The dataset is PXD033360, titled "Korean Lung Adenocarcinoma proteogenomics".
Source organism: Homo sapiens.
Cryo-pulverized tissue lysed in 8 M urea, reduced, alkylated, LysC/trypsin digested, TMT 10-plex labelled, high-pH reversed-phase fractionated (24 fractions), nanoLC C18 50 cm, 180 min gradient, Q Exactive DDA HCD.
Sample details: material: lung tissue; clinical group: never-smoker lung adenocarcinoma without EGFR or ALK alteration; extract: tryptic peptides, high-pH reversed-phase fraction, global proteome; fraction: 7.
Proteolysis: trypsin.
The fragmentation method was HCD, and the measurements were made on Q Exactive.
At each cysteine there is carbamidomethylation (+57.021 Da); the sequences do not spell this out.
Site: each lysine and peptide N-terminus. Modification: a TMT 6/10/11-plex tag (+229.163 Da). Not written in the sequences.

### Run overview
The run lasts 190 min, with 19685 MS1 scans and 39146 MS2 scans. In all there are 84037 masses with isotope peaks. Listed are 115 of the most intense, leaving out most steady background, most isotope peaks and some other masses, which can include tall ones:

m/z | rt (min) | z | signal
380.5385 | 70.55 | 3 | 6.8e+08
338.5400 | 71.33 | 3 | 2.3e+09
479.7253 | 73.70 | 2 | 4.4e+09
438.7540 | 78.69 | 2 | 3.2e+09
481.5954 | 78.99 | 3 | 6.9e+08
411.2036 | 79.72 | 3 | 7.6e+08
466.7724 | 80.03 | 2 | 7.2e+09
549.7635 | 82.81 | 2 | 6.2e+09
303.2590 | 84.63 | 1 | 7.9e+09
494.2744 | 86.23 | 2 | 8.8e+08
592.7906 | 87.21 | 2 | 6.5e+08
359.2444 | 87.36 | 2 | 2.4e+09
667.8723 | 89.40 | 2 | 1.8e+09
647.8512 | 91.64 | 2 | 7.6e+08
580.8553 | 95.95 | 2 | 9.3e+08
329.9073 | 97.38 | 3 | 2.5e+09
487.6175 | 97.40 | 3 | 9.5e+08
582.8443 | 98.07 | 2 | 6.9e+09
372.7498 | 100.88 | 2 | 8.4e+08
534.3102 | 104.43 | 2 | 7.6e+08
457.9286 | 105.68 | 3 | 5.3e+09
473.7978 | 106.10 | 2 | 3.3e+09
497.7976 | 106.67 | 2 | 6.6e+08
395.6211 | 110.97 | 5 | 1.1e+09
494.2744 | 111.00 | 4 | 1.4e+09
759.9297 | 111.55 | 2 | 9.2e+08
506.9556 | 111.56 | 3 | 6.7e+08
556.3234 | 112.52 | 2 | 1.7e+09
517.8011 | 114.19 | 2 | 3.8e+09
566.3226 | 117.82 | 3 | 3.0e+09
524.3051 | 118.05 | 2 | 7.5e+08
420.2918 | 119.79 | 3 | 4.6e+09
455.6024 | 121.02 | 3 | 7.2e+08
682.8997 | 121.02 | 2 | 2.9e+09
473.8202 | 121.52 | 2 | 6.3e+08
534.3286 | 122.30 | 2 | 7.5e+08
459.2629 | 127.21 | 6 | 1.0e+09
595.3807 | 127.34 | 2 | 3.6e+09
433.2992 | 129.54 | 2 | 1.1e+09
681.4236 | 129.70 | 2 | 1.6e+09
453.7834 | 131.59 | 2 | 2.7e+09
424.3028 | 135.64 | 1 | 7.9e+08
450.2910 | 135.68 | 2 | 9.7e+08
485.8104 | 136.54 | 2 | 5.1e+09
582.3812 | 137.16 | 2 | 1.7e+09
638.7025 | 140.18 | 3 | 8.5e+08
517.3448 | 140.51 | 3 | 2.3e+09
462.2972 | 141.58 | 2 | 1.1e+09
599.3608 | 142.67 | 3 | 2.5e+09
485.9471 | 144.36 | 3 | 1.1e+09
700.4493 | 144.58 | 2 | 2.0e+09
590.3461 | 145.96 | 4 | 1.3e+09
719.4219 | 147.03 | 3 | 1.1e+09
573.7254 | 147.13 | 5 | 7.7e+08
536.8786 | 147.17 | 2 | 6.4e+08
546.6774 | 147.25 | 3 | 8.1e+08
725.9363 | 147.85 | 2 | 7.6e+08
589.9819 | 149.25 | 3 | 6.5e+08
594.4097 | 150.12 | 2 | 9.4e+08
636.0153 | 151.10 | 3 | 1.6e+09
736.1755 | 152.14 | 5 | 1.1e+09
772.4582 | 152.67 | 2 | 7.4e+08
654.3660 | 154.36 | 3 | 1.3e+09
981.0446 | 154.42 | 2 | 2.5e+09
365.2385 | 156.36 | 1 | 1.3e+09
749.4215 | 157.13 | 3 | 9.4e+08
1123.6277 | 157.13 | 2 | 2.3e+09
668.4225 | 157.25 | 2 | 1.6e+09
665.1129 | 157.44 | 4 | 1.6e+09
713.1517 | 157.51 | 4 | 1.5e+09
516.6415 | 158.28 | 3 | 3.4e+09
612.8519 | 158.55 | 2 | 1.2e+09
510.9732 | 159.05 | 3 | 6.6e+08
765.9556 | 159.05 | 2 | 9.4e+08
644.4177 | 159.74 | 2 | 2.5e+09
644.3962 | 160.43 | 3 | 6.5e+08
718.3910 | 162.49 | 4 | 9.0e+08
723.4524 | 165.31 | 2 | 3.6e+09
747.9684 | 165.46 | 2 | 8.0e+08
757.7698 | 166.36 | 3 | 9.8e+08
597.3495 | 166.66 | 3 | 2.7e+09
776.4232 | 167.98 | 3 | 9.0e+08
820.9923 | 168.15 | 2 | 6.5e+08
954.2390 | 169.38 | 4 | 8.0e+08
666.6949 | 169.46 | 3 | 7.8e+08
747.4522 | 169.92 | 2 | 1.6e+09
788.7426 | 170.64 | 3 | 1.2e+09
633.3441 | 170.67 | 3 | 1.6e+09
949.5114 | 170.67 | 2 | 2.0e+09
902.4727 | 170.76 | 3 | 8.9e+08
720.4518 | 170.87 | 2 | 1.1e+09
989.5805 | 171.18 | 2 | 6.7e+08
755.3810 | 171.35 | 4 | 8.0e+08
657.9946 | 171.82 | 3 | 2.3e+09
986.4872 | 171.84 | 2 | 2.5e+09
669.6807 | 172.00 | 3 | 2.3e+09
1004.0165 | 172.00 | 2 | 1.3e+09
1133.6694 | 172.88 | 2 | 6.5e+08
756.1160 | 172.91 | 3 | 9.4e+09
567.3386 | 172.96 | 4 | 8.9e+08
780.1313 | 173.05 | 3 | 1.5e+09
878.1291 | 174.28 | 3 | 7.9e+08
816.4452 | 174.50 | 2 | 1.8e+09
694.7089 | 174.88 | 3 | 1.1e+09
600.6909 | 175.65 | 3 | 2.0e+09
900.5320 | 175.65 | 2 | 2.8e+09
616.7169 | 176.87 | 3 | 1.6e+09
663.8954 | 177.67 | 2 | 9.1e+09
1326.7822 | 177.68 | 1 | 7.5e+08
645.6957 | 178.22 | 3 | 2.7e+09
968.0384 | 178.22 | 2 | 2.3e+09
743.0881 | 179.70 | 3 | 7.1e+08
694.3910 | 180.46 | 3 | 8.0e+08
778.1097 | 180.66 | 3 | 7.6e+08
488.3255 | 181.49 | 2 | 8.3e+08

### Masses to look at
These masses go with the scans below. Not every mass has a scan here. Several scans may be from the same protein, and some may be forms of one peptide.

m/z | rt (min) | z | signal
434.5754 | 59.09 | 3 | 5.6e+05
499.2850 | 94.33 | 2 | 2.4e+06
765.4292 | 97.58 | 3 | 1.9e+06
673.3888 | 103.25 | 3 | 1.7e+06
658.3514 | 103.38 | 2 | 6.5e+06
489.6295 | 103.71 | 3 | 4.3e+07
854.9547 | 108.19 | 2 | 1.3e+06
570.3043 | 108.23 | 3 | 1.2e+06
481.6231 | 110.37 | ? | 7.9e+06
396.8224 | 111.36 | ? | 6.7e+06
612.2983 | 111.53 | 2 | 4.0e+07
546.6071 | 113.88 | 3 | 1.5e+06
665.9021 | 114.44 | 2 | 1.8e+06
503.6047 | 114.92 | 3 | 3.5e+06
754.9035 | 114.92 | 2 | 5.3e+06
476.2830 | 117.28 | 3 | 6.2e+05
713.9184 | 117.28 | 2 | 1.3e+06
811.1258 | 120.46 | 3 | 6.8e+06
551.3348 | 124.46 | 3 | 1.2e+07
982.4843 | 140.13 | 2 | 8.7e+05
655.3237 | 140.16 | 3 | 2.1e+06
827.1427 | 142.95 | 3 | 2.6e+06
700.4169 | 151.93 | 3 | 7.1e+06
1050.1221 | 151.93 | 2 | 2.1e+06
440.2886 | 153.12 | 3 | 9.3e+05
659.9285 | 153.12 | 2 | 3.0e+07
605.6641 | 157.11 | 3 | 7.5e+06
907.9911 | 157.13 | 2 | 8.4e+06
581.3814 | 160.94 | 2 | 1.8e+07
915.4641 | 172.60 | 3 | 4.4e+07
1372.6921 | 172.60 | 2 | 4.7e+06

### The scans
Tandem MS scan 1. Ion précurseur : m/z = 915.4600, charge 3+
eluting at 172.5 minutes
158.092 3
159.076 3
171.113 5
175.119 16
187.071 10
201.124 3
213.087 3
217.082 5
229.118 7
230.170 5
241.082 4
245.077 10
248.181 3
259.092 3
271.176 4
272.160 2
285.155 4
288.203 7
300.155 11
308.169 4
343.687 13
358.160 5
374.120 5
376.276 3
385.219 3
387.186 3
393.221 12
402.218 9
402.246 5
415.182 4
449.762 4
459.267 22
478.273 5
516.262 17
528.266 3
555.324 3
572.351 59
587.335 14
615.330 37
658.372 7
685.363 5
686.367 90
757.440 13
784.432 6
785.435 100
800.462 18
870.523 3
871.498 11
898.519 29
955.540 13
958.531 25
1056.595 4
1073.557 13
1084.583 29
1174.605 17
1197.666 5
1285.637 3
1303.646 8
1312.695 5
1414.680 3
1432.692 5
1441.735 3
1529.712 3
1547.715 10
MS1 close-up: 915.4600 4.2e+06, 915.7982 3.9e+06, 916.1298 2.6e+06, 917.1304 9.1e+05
Candidate peptides:
1. GDNVAVIGEIDEETDSALDLGNIR - confident, 99%
From: U6 snRNA-associated Sm-like protein LSm8 (LSM8, O95777)
Marked peaks:
m/z 158.092: y1-NH3
m/z 159.076: internal SA
m/z 171.113: internal VA
m/z 175.119: y1
m/z 187.071: internal GE
m/z 201.124: internal ID-CO
m/z 217.082: internal TD
m/z 229.118: internal ID
m/z 230.170: tag ion
m/z 241.082: internal EE-H2O
m/z 245.077: internal DE
m/z 259.092: internal EE
m/z 271.176: y2-NH3
m/z 272.160: internal SAL
m/z 285.155: internal NVA
m/z 288.203: y2
m/z 300.155: internal IGE
m/z 358.160: internal EID
m/z 374.120: internal DEE
m/z 385.219: y3-NH3
m/z 387.186: internal DSAL
m/z 402.218: b2
m/z 402.246: y3
m/z 415.182: internal GEID
m/z 459.267: y4
m/z 516.262: b3
m/z 555.324: y5-NH3
m/z 572.351: y5
m/z 587.335: a4
m/z 615.330: b4
m/z 658.372: a5
m/z 686.367: b5
m/z 757.440: a6
m/z 785.435: b6
m/z 800.462: y7
m/z 870.523: a7
m/z 871.498: y8
m/z 898.519: b7
m/z 955.540: b8
m/z 958.531: y9
m/z 1056.595: a9
m/z 1073.557: y10
m/z 1084.583: b9
m/z 1174.605: y11
m/z 1197.666: b10
m/z 1285.637: y12-H2O
m/z 1303.646: y12
m/z 1312.695: b11
m/z 1414.680: y13-H2O
m/z 1432.692: y13
m/z 1441.735: b12
m/z 1529.712: y14-H2O
m/z 1547.715: y14

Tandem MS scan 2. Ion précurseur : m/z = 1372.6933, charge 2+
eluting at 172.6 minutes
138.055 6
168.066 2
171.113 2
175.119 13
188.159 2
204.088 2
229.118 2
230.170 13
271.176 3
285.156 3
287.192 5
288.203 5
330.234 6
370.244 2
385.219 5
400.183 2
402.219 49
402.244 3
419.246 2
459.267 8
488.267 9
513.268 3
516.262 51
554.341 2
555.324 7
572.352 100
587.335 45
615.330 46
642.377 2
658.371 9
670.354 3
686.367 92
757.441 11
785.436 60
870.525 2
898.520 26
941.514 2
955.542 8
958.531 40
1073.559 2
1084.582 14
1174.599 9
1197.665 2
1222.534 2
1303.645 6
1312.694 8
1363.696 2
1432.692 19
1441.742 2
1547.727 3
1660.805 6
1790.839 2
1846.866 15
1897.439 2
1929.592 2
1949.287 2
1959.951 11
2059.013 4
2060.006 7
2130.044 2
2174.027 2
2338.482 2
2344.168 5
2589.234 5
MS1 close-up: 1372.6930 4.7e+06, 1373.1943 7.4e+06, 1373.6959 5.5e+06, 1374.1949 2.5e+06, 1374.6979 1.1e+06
Same neutral mass as scan 1, in a different charge state and at about the same time. Recurring here: scan 1's y4, y5, y9, y10, y11, y12, y13 and y14.
Candidate peptides:
1. GDNVAVIGEIDEETDSALDLGNIR - confident, 99%
From: U6 snRNA-associated Sm-like protein LSm8 (LSM8, O95777)
Marked peaks:
m/z 171.113: internal VA
m/z 175.119: y1
m/z 229.118: internal ID
m/z 230.170: tag ion
m/z 271.176: y2-NH3
m/z 285.156: internal NVA
m/z 287.192: b1
m/z 288.203: y2
m/z 385.219: y3-NH3
m/z 400.183: internal DNVA
m/z 402.219: b2
m/z 402.244: y3
m/z 459.267: y4
m/z 488.267: a3
m/z 516.262: b3
m/z 555.324: y5-NH3
m/z 572.352: y5
m/z 587.335: a4
m/z 615.330: b4
m/z 658.371: a5
m/z 670.354: y6-NH3
m/z 686.367: b5
m/z 757.441: a6
m/z 785.436: b6
m/z 870.525: a7
m/z 898.520: b7
m/z 941.514: y9-NH3
m/z 955.542: b8
m/z 958.531: y9
m/z 1073.559: y10
m/z 1084.582: b9
m/z 1174.599: y11
m/z 1197.665: b10
m/z 1303.645: y12
m/z 1312.694: b11
m/z 1363.696: precursor-H2O 2+
m/z 1432.692: y13
m/z 1441.742: b12
m/z 1547.727: y14
m/z 1660.805: y15
m/z 1846.866: y17
m/z 1959.951: y18
m/z 2059.013: y19
m/z 2060.006: y19 isotope
m/z 2130.044: y20

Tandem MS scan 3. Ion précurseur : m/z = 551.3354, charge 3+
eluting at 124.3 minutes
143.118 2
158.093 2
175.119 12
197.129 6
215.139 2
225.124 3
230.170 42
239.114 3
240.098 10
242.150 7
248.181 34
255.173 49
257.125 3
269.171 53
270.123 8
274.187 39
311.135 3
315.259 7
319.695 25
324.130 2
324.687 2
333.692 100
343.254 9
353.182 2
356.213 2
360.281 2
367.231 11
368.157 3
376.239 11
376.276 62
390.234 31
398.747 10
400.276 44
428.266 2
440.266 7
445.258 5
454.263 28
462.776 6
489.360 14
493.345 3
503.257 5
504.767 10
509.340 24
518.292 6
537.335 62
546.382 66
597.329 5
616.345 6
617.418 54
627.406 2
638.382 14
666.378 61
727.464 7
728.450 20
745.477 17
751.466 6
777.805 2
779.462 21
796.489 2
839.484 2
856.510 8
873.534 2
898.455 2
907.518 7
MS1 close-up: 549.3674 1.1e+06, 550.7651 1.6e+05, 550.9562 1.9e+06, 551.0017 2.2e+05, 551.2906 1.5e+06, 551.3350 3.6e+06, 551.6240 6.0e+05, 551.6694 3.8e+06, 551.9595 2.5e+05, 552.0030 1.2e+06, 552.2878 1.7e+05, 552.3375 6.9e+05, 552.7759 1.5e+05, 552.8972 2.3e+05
Candidate peptides:
1. LGHELQQAGLK - confident, 99%
From: Nuclear mitotic apparatus protein 1 (NUMA1, Q14980)
Marked peaks:
m/z 230.170: tag ion
m/z 242.150: internal LQ
m/z 257.125: internal QQ
m/z 269.171: b3 2+
m/z 315.259: a1
m/z 324.130: internal GHE
m/z 324.687: b4-H2O 2+
m/z 333.692: b4 2+
m/z 343.254: b1
m/z 376.276: y1
m/z 390.234: b5 2+
m/z 400.276: b2
m/z 445.258: b6-H2O 2+
m/z 454.263: b6 2+
m/z 489.360: y2
m/z 509.340: a3
m/z 518.292: b7 2+
m/z 537.335: b3
m/z 546.382: y3
m/z 617.418: y4
m/z 638.382: a4
m/z 666.378: b4
m/z 728.450: y5-NH3
m/z 745.477: y5
m/z 751.466: a5
m/z 779.462: b5
m/z 856.510: y6-NH3
m/z 873.534: y6
m/z 907.518: b6

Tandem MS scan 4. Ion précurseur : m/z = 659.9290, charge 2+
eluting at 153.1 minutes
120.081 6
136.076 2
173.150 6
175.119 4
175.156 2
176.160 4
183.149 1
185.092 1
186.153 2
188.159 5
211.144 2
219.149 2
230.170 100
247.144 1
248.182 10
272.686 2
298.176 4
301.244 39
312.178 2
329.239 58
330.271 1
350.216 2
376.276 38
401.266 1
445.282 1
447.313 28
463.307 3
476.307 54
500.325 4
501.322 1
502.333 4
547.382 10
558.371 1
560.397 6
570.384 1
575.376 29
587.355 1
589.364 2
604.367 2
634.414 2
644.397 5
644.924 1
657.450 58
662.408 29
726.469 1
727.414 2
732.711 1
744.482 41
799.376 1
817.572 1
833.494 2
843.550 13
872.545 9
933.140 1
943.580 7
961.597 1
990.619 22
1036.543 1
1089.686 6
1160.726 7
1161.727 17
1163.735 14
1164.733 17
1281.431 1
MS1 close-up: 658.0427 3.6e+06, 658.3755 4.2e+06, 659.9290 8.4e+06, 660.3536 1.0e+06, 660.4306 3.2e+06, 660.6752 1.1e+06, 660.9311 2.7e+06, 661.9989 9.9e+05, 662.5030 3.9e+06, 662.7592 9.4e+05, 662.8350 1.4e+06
Candidate peptides:
1. VFVSPLAK - confident, 99%
From: Dihydrolipoyllysine-residue acetyltransferase component of pyruvate dehydrogenase complex, mitochondrial (DLAT, P10515)
Marked peaks:
m/z 120.081: imm(F)
m/z 183.149: internal PL-CO
m/z 185.092: internal SP
m/z 211.144: internal PL
m/z 219.149: internal FV-CO
m/z 230.170: tag ion
m/z 247.144: internal FV
m/z 298.176: internal SPL
m/z 301.244: a1
m/z 329.239: b1
m/z 376.276: y1
m/z 447.313: y2
m/z 476.307: b2
m/z 547.382: a3
m/z 560.397: y3
m/z 575.376: b3
m/z 634.414: a4
m/z 644.397: b4-H2O
m/z 657.450: y4
m/z 662.408: b4
m/z 726.469: y5-H2O
m/z 744.482: y5
m/z 843.550: y6
m/z 872.545: b6
m/z 943.580: b7
m/z 990.619: y7

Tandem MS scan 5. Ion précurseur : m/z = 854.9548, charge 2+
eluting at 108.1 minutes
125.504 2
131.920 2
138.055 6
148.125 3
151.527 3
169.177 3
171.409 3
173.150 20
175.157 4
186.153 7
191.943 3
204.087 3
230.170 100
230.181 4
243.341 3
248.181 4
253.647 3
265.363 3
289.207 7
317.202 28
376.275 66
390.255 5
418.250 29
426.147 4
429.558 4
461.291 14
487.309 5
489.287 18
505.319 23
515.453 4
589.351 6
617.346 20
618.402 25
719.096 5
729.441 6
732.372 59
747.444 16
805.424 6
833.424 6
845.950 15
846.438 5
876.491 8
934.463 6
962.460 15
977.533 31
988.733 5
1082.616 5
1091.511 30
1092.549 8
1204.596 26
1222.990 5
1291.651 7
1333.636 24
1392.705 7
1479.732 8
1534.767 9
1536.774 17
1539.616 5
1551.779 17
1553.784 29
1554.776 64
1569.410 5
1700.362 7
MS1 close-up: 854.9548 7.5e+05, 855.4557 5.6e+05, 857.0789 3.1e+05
Candidate peptides:
1. STAQDTEELEK - confident, 99%
From: Protein LYRIC (MTDH, Q86UE4)
Marked peaks:
m/z 230.170: tag ion
m/z 289.207: a1
m/z 317.202: b1
m/z 376.275: y1
m/z 390.255: a2
m/z 418.250: b2
m/z 461.291: a3
m/z 487.309: y2-H2O
m/z 489.287: b3
m/z 505.319: y2
m/z 589.351: a4
m/z 617.346: b4
m/z 618.402: y3
m/z 729.441: y4-H2O
m/z 732.372: b5
m/z 747.444: y4
m/z 805.424: a6
m/z 833.424: b6
m/z 845.950: precursor-H2O 2+
m/z 846.438: precursor-NH3 2+
m/z 876.491: y5
m/z 934.463: a7
m/z 962.460: b7
m/z 977.533: y6
m/z 1091.511: b8
m/z 1092.549: y7
m/z 1204.596: b9
m/z 1291.651: y9
m/z 1333.636: b10
m/z 1392.705: y10

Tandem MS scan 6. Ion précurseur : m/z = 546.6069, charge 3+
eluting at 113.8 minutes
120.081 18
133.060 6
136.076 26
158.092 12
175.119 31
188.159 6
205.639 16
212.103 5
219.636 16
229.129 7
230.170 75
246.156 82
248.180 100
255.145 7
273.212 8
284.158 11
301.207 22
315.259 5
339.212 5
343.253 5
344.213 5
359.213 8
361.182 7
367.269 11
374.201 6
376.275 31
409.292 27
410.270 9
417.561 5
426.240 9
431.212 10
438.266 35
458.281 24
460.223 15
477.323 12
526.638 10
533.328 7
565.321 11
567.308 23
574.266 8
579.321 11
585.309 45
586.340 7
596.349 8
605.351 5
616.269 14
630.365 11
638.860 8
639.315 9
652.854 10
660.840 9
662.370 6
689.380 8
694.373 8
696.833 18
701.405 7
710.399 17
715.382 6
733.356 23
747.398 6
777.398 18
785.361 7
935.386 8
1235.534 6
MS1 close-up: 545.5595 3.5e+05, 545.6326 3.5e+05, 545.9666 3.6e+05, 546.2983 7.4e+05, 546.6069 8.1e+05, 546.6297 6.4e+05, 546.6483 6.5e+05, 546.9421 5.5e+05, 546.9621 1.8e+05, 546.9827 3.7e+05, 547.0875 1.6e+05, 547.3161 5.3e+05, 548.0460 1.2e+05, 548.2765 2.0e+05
Candidate peptides:
1. IDFGDSARADDAR - confident, 99%
From: Guanine nucleotide-binding protein G(i) subunit alpha-1 (GNAI1, P63096)
Marked peaks:
m/z 120.081: imm(F)
m/z 158.092: y1-NH3
m/z 175.119: y1
m/z 229.129: y2-NH3
m/z 230.170: tag ion
m/z 246.156: y2
m/z 315.259: a1
m/z 343.253: b1
m/z 361.182: y3
m/z 431.212: y8 2+
m/z 458.281: b2
m/z 605.351: b3
m/z 639.315: b10 2+
m/z 662.370: b4
m/z 696.833: b11 2+
m/z 777.398: b5

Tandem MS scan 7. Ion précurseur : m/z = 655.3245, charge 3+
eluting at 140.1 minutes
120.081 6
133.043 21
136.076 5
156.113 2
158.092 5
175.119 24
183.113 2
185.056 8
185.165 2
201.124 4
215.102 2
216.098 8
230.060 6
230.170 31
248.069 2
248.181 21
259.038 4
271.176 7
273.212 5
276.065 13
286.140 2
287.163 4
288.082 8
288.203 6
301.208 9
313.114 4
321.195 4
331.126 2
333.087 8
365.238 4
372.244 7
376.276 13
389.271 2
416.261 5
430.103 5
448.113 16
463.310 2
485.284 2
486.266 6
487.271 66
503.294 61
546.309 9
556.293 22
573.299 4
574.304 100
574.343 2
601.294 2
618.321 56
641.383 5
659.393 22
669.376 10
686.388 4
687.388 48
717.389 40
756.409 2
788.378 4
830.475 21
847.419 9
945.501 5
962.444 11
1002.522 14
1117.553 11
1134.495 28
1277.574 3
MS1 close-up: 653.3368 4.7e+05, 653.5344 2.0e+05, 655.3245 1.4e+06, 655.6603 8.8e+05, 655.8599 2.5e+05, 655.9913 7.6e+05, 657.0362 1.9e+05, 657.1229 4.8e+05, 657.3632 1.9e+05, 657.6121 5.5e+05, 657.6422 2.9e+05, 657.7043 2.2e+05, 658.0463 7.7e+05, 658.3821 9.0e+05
Candidate peptides:
1. AADSICDGDLVDSQIR - confident, 99%
From: Replication factor C subunit 1 (RFC1, P35251)
Marked peaks:
m/z 133.043: imm(C(cam))
m/z 158.092: y1-NH3
m/z 175.119: y1
m/z 183.113: internal SI-H2O
m/z 201.124: internal SI
m/z 215.102: internal VD
m/z 216.098: internal SQ
m/z 230.170: tag ion
m/z 248.069: internal CD-CO
m/z 271.176: y2-NH3
m/z 273.212: a1
m/z 276.065: internal CD
m/z 286.140: internal GDL
m/z 288.082: internal DGD
m/z 288.203: y2
m/z 301.208: b1
m/z 313.114: internal DSQ-H2O
m/z 331.126: internal DSQ
m/z 333.087: internal CDG
m/z 372.244: b2
m/z 416.261: y3
m/z 448.113: internal CDGD
m/z 485.284: y4-H2O
m/z 486.266: y4-NH3
m/z 487.271: b3
m/z 503.294: y4
m/z 546.309: a4
m/z 556.293: b4-H2O
m/z 574.304: b4
m/z 601.294: y5-NH3
m/z 618.321: y5
m/z 659.393: a5
m/z 669.376: b5-H2O
m/z 687.388: b5
m/z 717.389: y6
m/z 830.475: y7
m/z 847.419: b6
m/z 945.501: y8
m/z 962.444: b7
m/z 1002.522: y9
m/z 1117.553: y10
m/z 1134.495: b9
m/z 1277.574: y11

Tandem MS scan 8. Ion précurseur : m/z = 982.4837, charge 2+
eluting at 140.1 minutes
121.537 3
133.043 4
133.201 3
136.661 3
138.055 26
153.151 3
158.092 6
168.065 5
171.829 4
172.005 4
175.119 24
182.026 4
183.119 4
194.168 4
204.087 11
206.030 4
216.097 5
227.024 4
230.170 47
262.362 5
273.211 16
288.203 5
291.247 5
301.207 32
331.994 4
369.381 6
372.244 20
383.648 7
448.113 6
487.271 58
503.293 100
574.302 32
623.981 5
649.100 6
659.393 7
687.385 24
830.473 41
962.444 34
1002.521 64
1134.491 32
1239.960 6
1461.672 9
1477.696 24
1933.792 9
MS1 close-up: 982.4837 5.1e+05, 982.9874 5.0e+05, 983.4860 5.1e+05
Same neutral mass as scan 7, in a different charge state and at about the same time. Shared peaks include that scan's b5, b7, b9, y1, y2, y4, y7 and y9.
Candidate peptides:
1. AADSICDGDLVDSQIR - confident, 99%
From: Replication factor C subunit 1 (RFC1, P35251)
Marked peaks:
m/z 133.043: imm(C(cam))
m/z 158.092: y1-NH3
m/z 175.119: y1
m/z 216.097: internal SQ
m/z 230.170: tag ion
m/z 273.211: a1
m/z 288.203: y2
m/z 301.207: b1
m/z 372.244: b2
m/z 448.113: internal CDGD
m/z 487.271: b3
m/z 503.293: y4
m/z 574.302: b4
m/z 659.393: a5
m/z 687.385: b5
m/z 830.473: y7
m/z 962.444: b7
m/z 1002.521: y9
m/z 1134.491: b9
m/z 1461.672: b12
m/z 1477.696: y13

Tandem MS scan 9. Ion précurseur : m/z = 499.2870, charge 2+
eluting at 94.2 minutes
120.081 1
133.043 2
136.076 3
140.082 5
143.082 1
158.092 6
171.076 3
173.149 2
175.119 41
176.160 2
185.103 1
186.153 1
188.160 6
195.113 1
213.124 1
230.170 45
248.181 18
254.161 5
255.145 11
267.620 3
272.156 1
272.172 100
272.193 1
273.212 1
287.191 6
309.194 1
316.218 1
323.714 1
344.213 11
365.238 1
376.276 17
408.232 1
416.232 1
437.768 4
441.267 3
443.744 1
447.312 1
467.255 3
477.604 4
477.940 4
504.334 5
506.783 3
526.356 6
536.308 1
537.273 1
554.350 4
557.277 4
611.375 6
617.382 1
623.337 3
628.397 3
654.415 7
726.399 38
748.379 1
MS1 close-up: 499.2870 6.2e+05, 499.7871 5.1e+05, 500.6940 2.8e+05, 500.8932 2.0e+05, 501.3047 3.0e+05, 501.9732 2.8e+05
Candidate peptides:
1. GGPLGDPR - probable, 85%
From: Cleavage stimulation factor subunit 2 tau variant (CSTF2T, Q9H0L4)
Marked peaks:
m/z 158.092: y1-NH3
m/z 175.119: y1
m/z 230.170: tag ion
m/z 254.161: y2-H2O
m/z 255.145: y2-NH3
m/z 272.172: y2
m/z 287.191: b1
m/z 316.218: a2
m/z 344.213: b2
m/z 441.267: b3
m/z 526.356: a4
m/z 554.350: b4
m/z 611.375: b5
m/z 726.399: b6

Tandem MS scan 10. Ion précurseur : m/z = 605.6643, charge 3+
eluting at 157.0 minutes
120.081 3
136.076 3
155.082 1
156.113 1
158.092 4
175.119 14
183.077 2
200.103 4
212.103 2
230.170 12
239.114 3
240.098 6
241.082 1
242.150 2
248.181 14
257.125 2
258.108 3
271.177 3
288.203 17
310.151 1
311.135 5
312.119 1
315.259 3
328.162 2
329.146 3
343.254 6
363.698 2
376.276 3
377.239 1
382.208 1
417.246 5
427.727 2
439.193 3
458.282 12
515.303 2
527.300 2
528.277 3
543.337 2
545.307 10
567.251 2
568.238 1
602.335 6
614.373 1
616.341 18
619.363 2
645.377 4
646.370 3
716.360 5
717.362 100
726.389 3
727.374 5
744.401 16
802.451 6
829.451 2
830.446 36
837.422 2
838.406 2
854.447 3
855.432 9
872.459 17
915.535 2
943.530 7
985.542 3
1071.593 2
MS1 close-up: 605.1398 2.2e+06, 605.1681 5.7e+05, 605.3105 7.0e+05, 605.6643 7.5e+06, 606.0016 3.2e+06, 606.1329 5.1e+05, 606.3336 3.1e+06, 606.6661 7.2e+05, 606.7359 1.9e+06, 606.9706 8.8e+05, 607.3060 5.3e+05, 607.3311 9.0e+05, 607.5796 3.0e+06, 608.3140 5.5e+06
Candidate peptides:
1. LDSGDLLQQAQEIR - confident, 99%
From: Nicotinate phosphoribosyltransferase (NAPRT, Q6XQN6)
Marked peaks:
m/z 158.092: y1-NH3
m/z 175.119: y1
m/z 200.103: internal QA
m/z 230.170: tag ion
m/z 240.098: internal QE-H2O
m/z 242.150: internal LQ
m/z 257.125: internal QQ
m/z 258.108: internal QE
m/z 271.177: y2-NH3
m/z 288.203: y2
m/z 311.135: internal AQE-H2O
m/z 315.259: a1
m/z 328.162: internal QQA
m/z 329.146: internal AQE
m/z 343.254: b1
m/z 363.698: y6-H2O 2+
m/z 417.246: y3
m/z 427.727: y7-H2O 2+
m/z 458.282: b2
m/z 527.300: b3-H2O
m/z 528.277: y4-NH3
m/z 602.335: b4
m/z 616.341: y5
m/z 717.362: b5
m/z 726.389: y6-H2O
m/z 727.374: y6-NH3
m/z 744.401: y6
m/z 802.451: a6
m/z 830.446: b6
m/z 854.447: y7-H2O
m/z 855.432: y7-NH3
m/z 872.459: y7
m/z 915.535: a7
m/z 943.530: b7
m/z 985.542: y8
m/z 1071.593: b8

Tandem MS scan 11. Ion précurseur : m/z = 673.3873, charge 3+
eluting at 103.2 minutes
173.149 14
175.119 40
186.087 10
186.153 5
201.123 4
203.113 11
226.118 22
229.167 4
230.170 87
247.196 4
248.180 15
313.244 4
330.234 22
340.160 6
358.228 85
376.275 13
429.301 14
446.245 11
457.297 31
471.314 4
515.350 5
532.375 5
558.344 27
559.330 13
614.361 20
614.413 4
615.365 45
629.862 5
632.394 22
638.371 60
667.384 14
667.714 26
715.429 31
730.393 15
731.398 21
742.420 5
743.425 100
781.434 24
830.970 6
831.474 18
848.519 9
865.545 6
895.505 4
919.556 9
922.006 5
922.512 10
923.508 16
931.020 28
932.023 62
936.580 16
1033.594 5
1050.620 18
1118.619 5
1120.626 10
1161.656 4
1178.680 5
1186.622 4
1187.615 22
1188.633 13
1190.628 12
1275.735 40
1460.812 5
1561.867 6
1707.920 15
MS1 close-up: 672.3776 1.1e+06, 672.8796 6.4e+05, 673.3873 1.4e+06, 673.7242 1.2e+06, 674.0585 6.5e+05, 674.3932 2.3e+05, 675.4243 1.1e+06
Candidate peptides:
1. QVTGQPQNASFVKR - confident, 99%
From: Torsin-1A-interacting protein 1 (TOR1AIP1, Q5JTV8)
Marked peaks:
m/z 175.119: y1
m/z 186.087: internal GQ
m/z 201.123: internal VT
m/z 226.118: internal QP
m/z 230.170: tag ion
m/z 330.234: a1
m/z 340.160: internal PQN
m/z 358.228: b1
m/z 429.301: a2
m/z 457.297: b2
m/z 515.350: y2-NH3
m/z 532.375: y2
m/z 558.344: b3
m/z 614.413: y3-NH3
m/z 615.365: b4
m/z 629.862: y9-NH3 2+
m/z 638.371: y9 2+
m/z 667.384: precursor-H2O 3+
m/z 667.714: precursor-NH3 3+
m/z 715.429: a5
m/z 743.425: b5
m/z 781.434: y12 2+
m/z 830.970: y13 2+
m/z 848.519: y5-NH3
m/z 865.545: y5
m/z 919.556: y6-NH3
m/z 936.580: y6
m/z 1033.594: y7-NH3
m/z 1050.620: y7
m/z 1161.656: y8-NH3
m/z 1178.680: y8
m/z 1275.735: y9
m/z 1460.812: y11
m/z 1561.867: y12

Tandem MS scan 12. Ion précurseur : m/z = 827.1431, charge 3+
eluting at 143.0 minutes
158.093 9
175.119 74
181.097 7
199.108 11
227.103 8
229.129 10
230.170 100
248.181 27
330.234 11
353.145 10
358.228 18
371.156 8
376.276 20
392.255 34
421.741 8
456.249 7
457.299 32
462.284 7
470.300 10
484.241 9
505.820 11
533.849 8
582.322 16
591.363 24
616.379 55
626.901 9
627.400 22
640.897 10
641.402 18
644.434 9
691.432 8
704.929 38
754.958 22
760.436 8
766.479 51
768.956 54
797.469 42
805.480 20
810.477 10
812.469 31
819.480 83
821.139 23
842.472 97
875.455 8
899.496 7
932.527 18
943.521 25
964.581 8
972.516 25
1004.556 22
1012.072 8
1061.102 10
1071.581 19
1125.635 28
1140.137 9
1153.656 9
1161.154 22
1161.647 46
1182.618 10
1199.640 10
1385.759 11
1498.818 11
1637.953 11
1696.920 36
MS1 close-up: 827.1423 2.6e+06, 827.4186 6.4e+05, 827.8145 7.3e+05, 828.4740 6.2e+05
Candidate peptides:
1. GAVLGRPTLSVQQTPEGSLLAR - confident, 99%
From: Receptor-type tyrosine-protein phosphatase S (PTPRS, Q13332)
Marked peaks:
m/z 158.093: y1-NH3
m/z 175.119: y1
m/z 181.097: internal PT-H2O
m/z 199.108: internal PT
m/z 227.103: internal PE
m/z 229.129: y2-NH3
m/z 230.170: tag ion
m/z 330.234: a2
m/z 358.228: b2
m/z 371.156: internal PEGS
m/z 392.255: b6 2+
m/z 421.741: y8 2+
m/z 457.299: b3
m/z 484.241: internal PEGSL
m/z 591.363: b10 2+
m/z 616.379: y6
m/z 627.400: b5
m/z 640.897: b11 2+
m/z 704.929: b12 2+
m/z 760.436: b13-NH3 2+
m/z 766.479: b6-NH3
m/z 768.956: b13 2+
m/z 810.477: b14-H2O 2+
m/z 819.480: b14 2+
m/z 821.139: precursor-H2O 3+
m/z 842.472: y8
m/z 932.527: b16 2+
m/z 943.521: y9
m/z 964.581: b8-NH3
m/z 1004.556: b18 2+
m/z 1012.072: y19 2+
m/z 1061.102: b19 2+
m/z 1071.581: y10
m/z 1182.618: y11-NH3
m/z 1199.640: y11
m/z 1498.818: y14
m/z 1637.953: b14
m/z 1696.920: y16

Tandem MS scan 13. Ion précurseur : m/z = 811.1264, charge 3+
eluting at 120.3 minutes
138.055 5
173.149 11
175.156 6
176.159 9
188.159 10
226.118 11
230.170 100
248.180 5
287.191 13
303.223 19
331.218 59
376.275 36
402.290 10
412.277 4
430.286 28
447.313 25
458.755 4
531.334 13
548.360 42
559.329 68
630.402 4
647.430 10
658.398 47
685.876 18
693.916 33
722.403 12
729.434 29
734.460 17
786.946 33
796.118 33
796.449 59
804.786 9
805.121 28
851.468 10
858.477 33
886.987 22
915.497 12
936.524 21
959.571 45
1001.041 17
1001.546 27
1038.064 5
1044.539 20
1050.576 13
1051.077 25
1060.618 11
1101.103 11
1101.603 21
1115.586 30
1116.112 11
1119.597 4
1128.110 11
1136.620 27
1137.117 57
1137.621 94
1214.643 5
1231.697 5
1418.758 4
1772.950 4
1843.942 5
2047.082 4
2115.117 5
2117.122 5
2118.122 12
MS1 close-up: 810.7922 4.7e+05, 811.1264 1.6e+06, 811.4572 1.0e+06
Candidate peptides:
1. TVEVAEGEAVRTPQSVTAK picked at isotope +1 - confident, 99%
From: Protein LYRIC (MTDH, Q86UE4)
Marked peaks:
m/z 226.118: internal PQ
m/z 230.170: tag ion
m/z 303.223: a1
m/z 331.218: b1
m/z 376.275: y1
m/z 402.290: a2
m/z 412.277: b2-H2O
m/z 430.286: b2
m/z 447.313: y2
m/z 531.334: a3
m/z 548.360: y3
m/z 559.329: b3
m/z 630.402: y4-NH3
m/z 647.430: y4
m/z 658.398: b4
m/z 685.876: b11 2+
m/z 693.916: y11 2+
m/z 729.434: b5
m/z 734.460: y5
m/z 786.946: y13 2+
m/z 804.786: precursor-H2O 3+
m/z 805.121: precursor-NH3 3+
m/z 851.468: y14 2+
m/z 858.477: b6
m/z 886.987: y15 2+
m/z 915.497: b7
m/z 936.524: y16 2+
m/z 959.571: y7
m/z 1001.041: y17 2+
m/z 1001.546: y17 2+ isotope
m/z 1044.539: b8
m/z 1050.576: y18 2+
m/z 1051.077: y18 2+ isotope
m/z 1060.618: y8
m/z 1115.586: b9
m/z 1214.643: b10

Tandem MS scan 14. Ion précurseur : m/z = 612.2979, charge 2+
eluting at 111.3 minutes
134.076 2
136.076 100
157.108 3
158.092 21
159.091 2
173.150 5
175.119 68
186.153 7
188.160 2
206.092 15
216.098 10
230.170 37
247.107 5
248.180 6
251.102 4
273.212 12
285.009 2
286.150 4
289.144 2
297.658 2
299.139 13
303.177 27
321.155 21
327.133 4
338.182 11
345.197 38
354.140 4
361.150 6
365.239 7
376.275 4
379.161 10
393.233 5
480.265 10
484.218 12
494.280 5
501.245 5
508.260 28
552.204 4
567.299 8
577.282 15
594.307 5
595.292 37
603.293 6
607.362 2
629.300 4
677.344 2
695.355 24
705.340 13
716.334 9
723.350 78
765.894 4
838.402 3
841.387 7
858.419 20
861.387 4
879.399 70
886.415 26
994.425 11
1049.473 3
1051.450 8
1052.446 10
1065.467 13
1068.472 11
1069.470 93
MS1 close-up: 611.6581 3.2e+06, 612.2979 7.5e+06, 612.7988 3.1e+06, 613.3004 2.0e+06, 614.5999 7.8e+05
Candidate peptides:
1. DYSQYYR - confident, 99%
From: Keratin, type I cytoskeletal 17 (KRT17, Q04695) (or a close relative), a common contaminant
Marked peaks:
m/z 136.076: imm(Y)
m/z 157.108: y1-H2O
m/z 158.092: y1-NH3
m/z 175.119: y1
m/z 216.098: internal SQ
m/z 230.170: tag ion
m/z 251.102: internal YS
m/z 299.139: internal YY-CO
m/z 321.155: y2-NH3
m/z 327.133: internal YY
m/z 338.182: y2
m/z 345.197: b1
m/z 361.150: internal YSQ-H2O
m/z 379.161: internal YSQ
m/z 480.265: a2
m/z 484.218: y3-NH3
m/z 501.245: y3
m/z 508.260: b2
m/z 567.299: a3
m/z 577.282: b3-H2O
m/z 595.292: b3
m/z 603.293: precursor-H2O 2+
m/z 629.300: y4
m/z 695.355: a4
m/z 705.340: b4-H2O
m/z 716.334: y5
m/z 723.350: b4
m/z 858.419: a5
m/z 861.387: y6-H2O
m/z 879.399: y6
m/z 886.415: b5
m/z 1049.473: b6

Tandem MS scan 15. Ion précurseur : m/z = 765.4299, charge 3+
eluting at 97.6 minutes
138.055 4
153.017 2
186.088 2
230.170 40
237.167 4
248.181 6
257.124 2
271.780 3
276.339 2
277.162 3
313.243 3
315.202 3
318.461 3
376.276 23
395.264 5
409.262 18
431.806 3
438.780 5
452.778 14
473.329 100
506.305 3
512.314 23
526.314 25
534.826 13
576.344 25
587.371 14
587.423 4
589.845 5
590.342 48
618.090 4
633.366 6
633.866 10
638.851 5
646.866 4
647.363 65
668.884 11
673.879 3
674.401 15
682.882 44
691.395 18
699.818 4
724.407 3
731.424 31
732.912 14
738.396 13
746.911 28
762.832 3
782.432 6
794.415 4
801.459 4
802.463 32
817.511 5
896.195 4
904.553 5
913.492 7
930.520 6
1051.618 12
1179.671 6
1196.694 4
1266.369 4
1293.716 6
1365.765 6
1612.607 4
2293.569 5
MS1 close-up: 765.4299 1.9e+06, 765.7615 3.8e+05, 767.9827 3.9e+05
Candidate peptides:
1. KTESFQNAQAGSNPK - confident, 99%
From: A-kinase anchor protein 1, mitochondrial (AKAP1, Q92667)
Marked peaks:
m/z 186.088: internal NA
m/z 230.170: tag ion
m/z 237.167: y2 2+
m/z 257.124: internal QAG
m/z 376.276: y1
m/z 409.262: b3 2+
m/z 452.778: b4 2+
m/z 473.329: y2
m/z 526.314: b5 2+
m/z 587.371: y3
m/z 587.423: b1
m/z 590.342: b6 2+
m/z 638.851: b7-NH3 2+
m/z 647.363: b7 2+
m/z 673.879: b8-H2O 2+
m/z 674.401: y4
m/z 682.882: b8 2+
m/z 731.424: y5
m/z 738.396: b9-NH3 2+
m/z 746.911: b9 2+
m/z 782.432: b10 2+
m/z 802.463: y6
m/z 817.511: b3
m/z 904.553: b4
m/z 913.492: y7-NH3
m/z 930.520: y7
m/z 1051.618: b5
m/z 1179.671: b6
m/z 1293.716: b7

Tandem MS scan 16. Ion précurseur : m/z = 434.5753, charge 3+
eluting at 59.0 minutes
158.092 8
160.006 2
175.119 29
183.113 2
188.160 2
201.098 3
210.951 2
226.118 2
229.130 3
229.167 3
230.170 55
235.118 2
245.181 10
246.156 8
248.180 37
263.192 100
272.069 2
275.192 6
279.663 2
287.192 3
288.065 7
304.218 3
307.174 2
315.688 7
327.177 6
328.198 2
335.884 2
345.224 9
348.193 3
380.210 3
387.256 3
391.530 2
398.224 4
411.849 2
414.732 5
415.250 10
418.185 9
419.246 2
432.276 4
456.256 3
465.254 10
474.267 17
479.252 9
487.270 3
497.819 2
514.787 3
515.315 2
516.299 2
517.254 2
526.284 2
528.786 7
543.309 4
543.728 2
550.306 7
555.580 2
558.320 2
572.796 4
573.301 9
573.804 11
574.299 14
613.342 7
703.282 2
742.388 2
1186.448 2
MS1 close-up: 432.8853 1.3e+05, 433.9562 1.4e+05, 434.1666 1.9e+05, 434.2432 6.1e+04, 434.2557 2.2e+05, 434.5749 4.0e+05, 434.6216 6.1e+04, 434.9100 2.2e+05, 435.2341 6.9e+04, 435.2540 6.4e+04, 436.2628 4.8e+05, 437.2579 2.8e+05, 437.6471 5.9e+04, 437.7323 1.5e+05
Candidate peptides:
1. GQQEREVAR - confident, 99%
From: Nuclear mitotic apparatus protein 1 (NUMA1, Q14980)
Marked peaks:
m/z 158.092: y1-NH3
m/z 175.119: y1
m/z 229.130: y2-NH3
m/z 230.170: tag ion
m/z 246.156: y2
m/z 287.192: b1
m/z 307.174: y5-NH3 2+
m/z 315.688: y5 2+
m/z 328.198: y3-NH3
m/z 345.224: y3
m/z 380.210: y6 2+
m/z 387.256: a2
m/z 398.224: b2-NH3
m/z 414.732: b5 2+
m/z 415.250: b2
m/z 456.256: y4-H2O
m/z 474.267: y4
m/z 479.252: b6 2+
m/z 515.315: a3
m/z 526.284: b3-NH3
m/z 528.786: b7 2+
m/z 543.309: b3
m/z 613.342: y5-NH3
m/z 742.388: y6-NH3

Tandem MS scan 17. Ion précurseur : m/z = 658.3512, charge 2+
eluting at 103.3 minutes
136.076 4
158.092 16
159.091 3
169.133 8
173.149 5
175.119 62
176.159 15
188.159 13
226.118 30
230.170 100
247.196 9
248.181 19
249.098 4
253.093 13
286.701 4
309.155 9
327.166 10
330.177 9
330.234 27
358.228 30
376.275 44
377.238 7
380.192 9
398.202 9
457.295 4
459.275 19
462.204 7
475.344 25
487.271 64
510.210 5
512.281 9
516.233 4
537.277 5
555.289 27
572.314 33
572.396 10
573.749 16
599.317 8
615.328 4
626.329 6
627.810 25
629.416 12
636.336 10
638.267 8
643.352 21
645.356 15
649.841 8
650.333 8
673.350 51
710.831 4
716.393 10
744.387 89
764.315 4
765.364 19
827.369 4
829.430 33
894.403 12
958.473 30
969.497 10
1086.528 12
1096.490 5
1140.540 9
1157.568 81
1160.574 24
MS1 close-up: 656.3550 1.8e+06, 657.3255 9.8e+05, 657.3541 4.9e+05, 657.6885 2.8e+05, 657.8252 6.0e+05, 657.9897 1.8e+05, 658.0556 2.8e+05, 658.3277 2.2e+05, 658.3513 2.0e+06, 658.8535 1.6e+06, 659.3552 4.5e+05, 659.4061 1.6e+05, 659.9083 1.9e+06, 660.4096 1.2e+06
Candidate peptides:
1. QEWAPQTAR - confident, 99%
From: Torsin-1A-interacting protein 1 (TOR1AIP1, Q5JTV8)
Marked peaks:
m/z 158.092: y1-NH3
m/z 159.091: imm(W)
m/z 175.119: y1
m/z 226.118: internal PQ
m/z 230.170: tag ion
m/z 309.155: internal PQT-H2O
m/z 327.166: internal PQT
m/z 330.177: y3-NH3
m/z 330.234: a1
m/z 358.228: b1
m/z 398.202: internal APQT
m/z 459.275: a2
m/z 487.271: b2
m/z 555.289: y5-NH3
m/z 572.314: y5
m/z 626.329: y6-NH3
m/z 643.352: y6
m/z 645.356: a3
m/z 649.841: precursor-NH3 2+
m/z 673.350: b3
m/z 716.393: a4
m/z 744.387: b4
m/z 829.430: y7
m/z 958.473: y8
m/z 969.497: b6

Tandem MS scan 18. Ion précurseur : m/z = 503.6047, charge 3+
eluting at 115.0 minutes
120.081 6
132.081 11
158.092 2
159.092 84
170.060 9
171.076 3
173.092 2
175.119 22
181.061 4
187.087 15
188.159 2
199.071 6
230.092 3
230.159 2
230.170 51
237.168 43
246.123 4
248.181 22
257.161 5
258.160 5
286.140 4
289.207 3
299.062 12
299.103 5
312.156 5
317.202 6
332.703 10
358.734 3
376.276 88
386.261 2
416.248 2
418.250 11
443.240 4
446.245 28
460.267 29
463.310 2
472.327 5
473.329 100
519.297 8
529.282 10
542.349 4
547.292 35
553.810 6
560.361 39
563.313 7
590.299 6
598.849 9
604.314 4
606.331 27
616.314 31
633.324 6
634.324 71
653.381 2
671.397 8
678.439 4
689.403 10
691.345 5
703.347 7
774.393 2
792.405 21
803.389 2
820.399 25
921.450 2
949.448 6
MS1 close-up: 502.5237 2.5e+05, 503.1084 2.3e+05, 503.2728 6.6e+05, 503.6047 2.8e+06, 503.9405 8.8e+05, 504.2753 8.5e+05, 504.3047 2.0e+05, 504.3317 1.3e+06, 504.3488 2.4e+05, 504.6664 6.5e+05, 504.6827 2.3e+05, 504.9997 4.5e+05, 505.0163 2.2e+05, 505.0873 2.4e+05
Candidate peptides:
1. SETSWESPK - confident, 99%
From: Protein LYRIC (MTDH, Q86UE4)
Marked peaks:
m/z 159.092: imm(W)
m/z 230.170: tag ion
m/z 237.168: y2 2+
m/z 289.207: a1
m/z 317.202: b1
m/z 376.276: y1
m/z 418.250: a2
m/z 446.245: b2
m/z 473.329: y2
m/z 519.297: a3
m/z 529.282: b3-H2O
m/z 542.349: y3-H2O
m/z 547.292: b3
m/z 560.361: y3
m/z 606.331: a4
m/z 616.314: b4-H2O
m/z 634.324: b4
m/z 671.397: y4-H2O
m/z 689.403: y4
m/z 792.405: a5
m/z 820.399: b5
m/z 921.450: a6
m/z 949.448: b6

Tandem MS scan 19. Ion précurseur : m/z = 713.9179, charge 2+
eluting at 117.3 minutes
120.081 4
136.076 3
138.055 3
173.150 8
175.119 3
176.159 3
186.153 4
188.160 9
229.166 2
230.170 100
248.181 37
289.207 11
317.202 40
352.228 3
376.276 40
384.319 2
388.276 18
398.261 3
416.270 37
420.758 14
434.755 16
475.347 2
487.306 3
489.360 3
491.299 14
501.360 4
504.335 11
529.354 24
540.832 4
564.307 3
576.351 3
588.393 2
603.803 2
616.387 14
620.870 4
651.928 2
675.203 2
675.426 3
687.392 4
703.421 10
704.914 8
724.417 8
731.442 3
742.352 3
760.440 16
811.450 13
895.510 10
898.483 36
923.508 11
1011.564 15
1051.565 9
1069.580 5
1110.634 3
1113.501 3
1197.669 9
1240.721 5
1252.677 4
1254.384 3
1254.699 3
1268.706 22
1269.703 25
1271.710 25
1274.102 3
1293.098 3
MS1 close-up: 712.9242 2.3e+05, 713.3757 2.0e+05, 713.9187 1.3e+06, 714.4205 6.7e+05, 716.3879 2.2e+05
Candidate peptides:
1. SVLSSGYQK - confident, 99%
From: Torsin-1A-interacting protein 1 (TOR1AIP1, Q5JTV8)
Marked peaks:
m/z 136.076: imm(Y)
m/z 230.170: tag ion
m/z 289.207: a1
m/z 317.202: b1
m/z 376.276: y1
m/z 388.276: a2
m/z 398.261: b2-H2O
m/z 416.270: b2
m/z 487.306: y2-NH3
m/z 501.360: a3
m/z 504.335: y2
m/z 529.354: b3
m/z 588.393: a4
m/z 616.387: b4
m/z 675.426: a5
m/z 703.421: b5
m/z 704.914: precursor-H2O 2+
m/z 724.417: y4
m/z 760.440: b6
m/z 811.450: y5
m/z 895.510: a7
m/z 898.483: y6
m/z 923.508: b7
m/z 1011.564: y7
m/z 1051.565: b8
m/z 1110.634: y8

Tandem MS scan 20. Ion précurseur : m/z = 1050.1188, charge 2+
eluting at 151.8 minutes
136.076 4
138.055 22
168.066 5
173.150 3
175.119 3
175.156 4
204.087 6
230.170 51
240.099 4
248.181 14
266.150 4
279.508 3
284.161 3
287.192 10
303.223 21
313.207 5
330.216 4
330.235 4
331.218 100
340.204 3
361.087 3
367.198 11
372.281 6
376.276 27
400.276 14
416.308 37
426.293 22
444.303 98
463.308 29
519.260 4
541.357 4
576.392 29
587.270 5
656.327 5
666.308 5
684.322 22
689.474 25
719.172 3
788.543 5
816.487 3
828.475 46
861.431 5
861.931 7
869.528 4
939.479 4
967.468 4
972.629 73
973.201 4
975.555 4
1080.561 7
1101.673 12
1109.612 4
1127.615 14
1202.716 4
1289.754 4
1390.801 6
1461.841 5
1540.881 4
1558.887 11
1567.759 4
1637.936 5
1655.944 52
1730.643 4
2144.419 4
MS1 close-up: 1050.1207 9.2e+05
Candidate peptides:
1. TLPPATSTEPSVILSK - confident, 99%
From: Protein LYRIC (MTDH, Q86UE4)
Marked peaks:
m/z 230.170: tag ion
m/z 266.150: internal PPA
m/z 284.161: internal PSV
m/z 303.223: a1
m/z 331.218: b1
m/z 367.198: internal PPAT
m/z 376.276: y1
m/z 416.308: a2
m/z 426.293: b2-H2O
m/z 444.303: b2
m/z 463.308: y2
m/z 541.357: b3
m/z 576.392: y3
m/z 587.270: internal PATSTE
m/z 689.474: y4
m/z 788.543: y5
m/z 828.475: y14 2+
m/z 972.629: y7
m/z 1101.673: y8
m/z 1109.612: b9-H2O
m/z 1127.615: b9
m/z 1202.716: y9
m/z 1289.754: y10
m/z 1390.801: y11
m/z 1461.841: y12
m/z 1540.881: y13-H2O
m/z 1558.887: y13
m/z 1637.936: y14-H2O
m/z 1655.944: y14

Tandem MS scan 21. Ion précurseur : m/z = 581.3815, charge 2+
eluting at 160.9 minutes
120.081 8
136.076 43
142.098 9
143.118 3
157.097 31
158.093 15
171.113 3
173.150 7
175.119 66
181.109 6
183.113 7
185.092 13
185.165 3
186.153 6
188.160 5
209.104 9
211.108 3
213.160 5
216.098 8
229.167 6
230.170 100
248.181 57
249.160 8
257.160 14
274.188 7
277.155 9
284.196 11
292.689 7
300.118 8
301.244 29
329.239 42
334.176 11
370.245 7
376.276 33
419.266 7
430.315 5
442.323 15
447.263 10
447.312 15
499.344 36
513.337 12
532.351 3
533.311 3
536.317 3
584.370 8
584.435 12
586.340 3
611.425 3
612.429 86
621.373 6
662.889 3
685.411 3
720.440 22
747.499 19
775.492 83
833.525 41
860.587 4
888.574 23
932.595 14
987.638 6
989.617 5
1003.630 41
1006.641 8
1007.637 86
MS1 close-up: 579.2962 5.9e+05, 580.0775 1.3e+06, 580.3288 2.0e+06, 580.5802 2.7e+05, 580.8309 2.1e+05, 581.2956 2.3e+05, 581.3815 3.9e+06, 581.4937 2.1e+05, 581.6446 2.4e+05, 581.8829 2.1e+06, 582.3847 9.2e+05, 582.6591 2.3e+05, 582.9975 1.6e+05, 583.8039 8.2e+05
Candidate peptides:
1. VLGLYIVR - confident, 99%
From: U6 snRNA-associated Sm-like protein LSm8 (LSM8, O95777)
Marked peaks:
m/z 136.076: imm(Y)
m/z 143.118: internal LG-CO
m/z 158.093: y1-NH3
m/z 171.113: internal LG
m/z 175.119: y1
m/z 185.165: internal IV-CO
m/z 213.160: internal IV
m/z 230.170: tag ion
m/z 249.160: internal LY-CO
m/z 257.160: y2-NH3
m/z 274.188: y2
m/z 277.155: internal LY
m/z 284.196: internal LGL
m/z 301.244: a1
m/z 329.239: b1
m/z 334.176: internal GLY
m/z 370.245: y3-NH3
m/z 442.323: b2
m/z 447.263: internal LGLY
m/z 499.344: b3
m/z 533.311: y4-NH3
m/z 584.435: a4
m/z 612.429: b4
m/z 720.440: y6
m/z 747.499: a5
m/z 775.492: b5
m/z 833.525: y7
m/z 860.587: a6
m/z 888.574: b6
m/z 987.638: b7

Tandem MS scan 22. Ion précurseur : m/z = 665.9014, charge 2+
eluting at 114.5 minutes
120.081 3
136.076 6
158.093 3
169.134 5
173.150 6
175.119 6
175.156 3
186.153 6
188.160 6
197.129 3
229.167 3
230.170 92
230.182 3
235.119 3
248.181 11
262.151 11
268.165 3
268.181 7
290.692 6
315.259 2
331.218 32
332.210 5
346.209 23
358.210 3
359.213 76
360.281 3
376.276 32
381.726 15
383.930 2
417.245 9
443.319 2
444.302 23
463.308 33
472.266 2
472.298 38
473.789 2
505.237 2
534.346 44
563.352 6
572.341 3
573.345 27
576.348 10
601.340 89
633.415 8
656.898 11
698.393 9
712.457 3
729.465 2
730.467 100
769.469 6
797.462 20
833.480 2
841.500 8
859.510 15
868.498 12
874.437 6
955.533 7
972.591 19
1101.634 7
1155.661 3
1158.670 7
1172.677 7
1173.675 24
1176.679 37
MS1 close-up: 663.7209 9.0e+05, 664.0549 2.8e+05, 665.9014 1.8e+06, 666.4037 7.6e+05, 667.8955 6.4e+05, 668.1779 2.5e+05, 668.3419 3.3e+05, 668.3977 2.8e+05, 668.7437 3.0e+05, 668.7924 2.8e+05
Candidate peptides:
1. EIEPVASK - confident, 99%
From: Replication factor C subunit 1 (RFC1, P35251)
Marked peaks:
m/z 169.134: internal PV-CO
m/z 197.129: internal PV
m/z 230.170: tag ion
m/z 268.165: internal PVA
m/z 331.218: a1
m/z 359.213: b1
m/z 376.276: y1
m/z 444.302: a2
m/z 463.308: y2
m/z 472.298: b2
m/z 534.346: y3
m/z 573.345: a3
m/z 601.340: b3
m/z 633.415: y4
m/z 656.898: precursor-H2O 2+
m/z 698.393: b4
m/z 712.457: y5-H2O
m/z 730.467: y5
m/z 769.469: a5
m/z 797.462: b5
m/z 841.500: y6-H2O
m/z 859.510: y6
m/z 868.498: b6
m/z 955.533: b7
m/z 972.591: y7

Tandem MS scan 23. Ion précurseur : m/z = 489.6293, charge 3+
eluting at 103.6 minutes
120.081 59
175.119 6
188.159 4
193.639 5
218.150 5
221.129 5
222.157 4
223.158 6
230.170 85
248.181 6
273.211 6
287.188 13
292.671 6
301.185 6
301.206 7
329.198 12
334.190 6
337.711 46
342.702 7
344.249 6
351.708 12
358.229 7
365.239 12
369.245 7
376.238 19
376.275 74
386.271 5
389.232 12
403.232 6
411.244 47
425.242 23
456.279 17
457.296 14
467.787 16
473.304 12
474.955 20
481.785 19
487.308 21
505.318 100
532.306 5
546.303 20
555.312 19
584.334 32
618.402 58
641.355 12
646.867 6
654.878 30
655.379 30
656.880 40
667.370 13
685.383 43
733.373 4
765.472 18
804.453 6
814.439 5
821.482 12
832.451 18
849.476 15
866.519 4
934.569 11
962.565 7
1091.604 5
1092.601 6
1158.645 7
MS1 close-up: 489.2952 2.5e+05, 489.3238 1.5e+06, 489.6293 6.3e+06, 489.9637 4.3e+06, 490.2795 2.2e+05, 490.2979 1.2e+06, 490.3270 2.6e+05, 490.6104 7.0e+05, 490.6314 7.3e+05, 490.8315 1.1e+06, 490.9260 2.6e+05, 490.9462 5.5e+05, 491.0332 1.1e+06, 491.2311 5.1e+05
Candidate peptides:
1. RSQTFLEK - confident, 99%
From: Torsin-1A-interacting protein 1 (TOR1AIP1, Q5JTV8)
Marked peaks:
m/z 120.081: imm(F)
m/z 193.639: b1 2+
m/z 230.170: tag ion
m/z 292.671: b3-NH3 2+
m/z 301.185: b3 2+
m/z 342.702: b4-H2O 2+
m/z 351.708: b4 2+
m/z 376.275: y1
m/z 386.271: b1
m/z 425.242: b5 2+
m/z 456.279: b2-NH3
m/z 473.304: b2
m/z 481.785: b6 2+
m/z 487.308: y2-H2O
m/z 505.318: y2
m/z 532.306: y7-H2O 2+
m/z 546.303: b7 2+
m/z 584.334: b3-NH3
m/z 618.402: y3
m/z 685.383: b4-NH3
m/z 765.472: y4
m/z 821.482: a5
m/z 832.451: b5-NH3
m/z 849.476: b5
m/z 866.519: y5
m/z 934.569: a6
m/z 962.565: b6
m/z 1091.604: b7
m/z 1092.601: b7 isotope

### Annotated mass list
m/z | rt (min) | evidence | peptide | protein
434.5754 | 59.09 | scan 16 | GQQEREVAR | NUMA1
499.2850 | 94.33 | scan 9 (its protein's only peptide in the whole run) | GGPLGDPR | CSTF2T (rests on one peptide)
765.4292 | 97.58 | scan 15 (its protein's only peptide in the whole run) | KTESFQNAQAGSNPK | AKAP1 (rests on one peptide)
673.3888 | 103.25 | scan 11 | QVTGQPQNASFVKR | TOR1AIP1
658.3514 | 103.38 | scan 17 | QEWAPQTAR | TOR1AIP1
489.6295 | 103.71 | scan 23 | RSQTFLEK | TOR1AIP1
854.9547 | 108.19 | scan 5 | STAQDTEELEK | MTDH
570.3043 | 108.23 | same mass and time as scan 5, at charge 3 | STAQDTEELEK | MTDH
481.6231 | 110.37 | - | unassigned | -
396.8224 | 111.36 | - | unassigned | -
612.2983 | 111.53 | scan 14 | DYSQYYR | KRT17 (or a close relative), a contaminant
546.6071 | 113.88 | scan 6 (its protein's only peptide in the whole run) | IDFGDSARADDAR | GNAI1 (rests on one peptide)
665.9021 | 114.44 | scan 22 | EIEPVASK | RFC1
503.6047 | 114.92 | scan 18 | SETSWESPK | MTDH
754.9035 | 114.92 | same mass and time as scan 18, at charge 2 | SETSWESPK | MTDH
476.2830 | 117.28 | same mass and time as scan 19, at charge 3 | SVLSSGYQK | TOR1AIP1
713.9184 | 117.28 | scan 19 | SVLSSGYQK | TOR1AIP1
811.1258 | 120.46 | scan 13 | TVEVAEGEAVRTPQSVTAK picked at isotope +1 | MTDH
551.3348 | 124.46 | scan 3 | LGHELQQAGLK | NUMA1
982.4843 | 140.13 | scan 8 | AADSICDGDLVDSQIR | RFC1
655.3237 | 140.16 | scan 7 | AADSICDGDLVDSQIR | RFC1
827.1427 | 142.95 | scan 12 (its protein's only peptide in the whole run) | GAVLGRPTLSVQQTPEGSLLAR | PTPRS (rests on one peptide)
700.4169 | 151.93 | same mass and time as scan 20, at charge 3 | TLPPATSTEPSVILSK | MTDH
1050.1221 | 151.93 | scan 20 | TLPPATSTEPSVILSK | MTDH
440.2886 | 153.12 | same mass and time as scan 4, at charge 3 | VFVSPLAK | DLAT
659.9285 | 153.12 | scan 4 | VFVSPLAK | DLAT
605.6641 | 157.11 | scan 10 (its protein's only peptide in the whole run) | LDSGDLLQQAQEIR | NAPRT (rests on one peptide)
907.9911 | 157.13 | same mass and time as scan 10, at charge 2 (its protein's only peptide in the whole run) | LDSGDLLQQAQEIR | NAPRT (rests on one peptide)
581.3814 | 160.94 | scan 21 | VLGLYIVR | LSM8
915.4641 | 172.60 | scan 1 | GDNVAVIGEIDEETDSALDLGNIR | LSM8
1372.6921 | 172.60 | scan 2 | GDNVAVIGEIDEETDSALDLGNIR | LSM8

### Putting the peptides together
- Scans 1, 2 and 21: 2 peptides of U6 snRNA-associated Sm-like protein LSm8 (LSM8, O95777). These scans cover residues 56-87 of its 96 residues.
- Scans 3 and 16: 2 peptides of Nuclear mitotic apparatus protein 1 (NUMA1, Q14980). These scans cover residues 1000-1008 and 1655-1665 of its 2115 residues.
- Scans 5, 13, 18 and 20: 4 peptides of Protein LYRIC (MTDH, Q86UE4). These scans cover residues 132-150, 457-467, 511-526 and 562-570 of its 582 residues.
- Scans 7, 8 and 22: 2 peptides of Replication factor C subunit 1 (RFC1, P35251). These scans cover residues 332-339 and 911-926 of its 1148 residues.
- Scans 11, 17, 19 and 23: 4 peptides of Torsin-1A-interacting protein 1 (TOR1AIP1, Q5JTV8). These scans cover residues 277-285, 288-296, 322-335 and 389-396 of its 583 residues.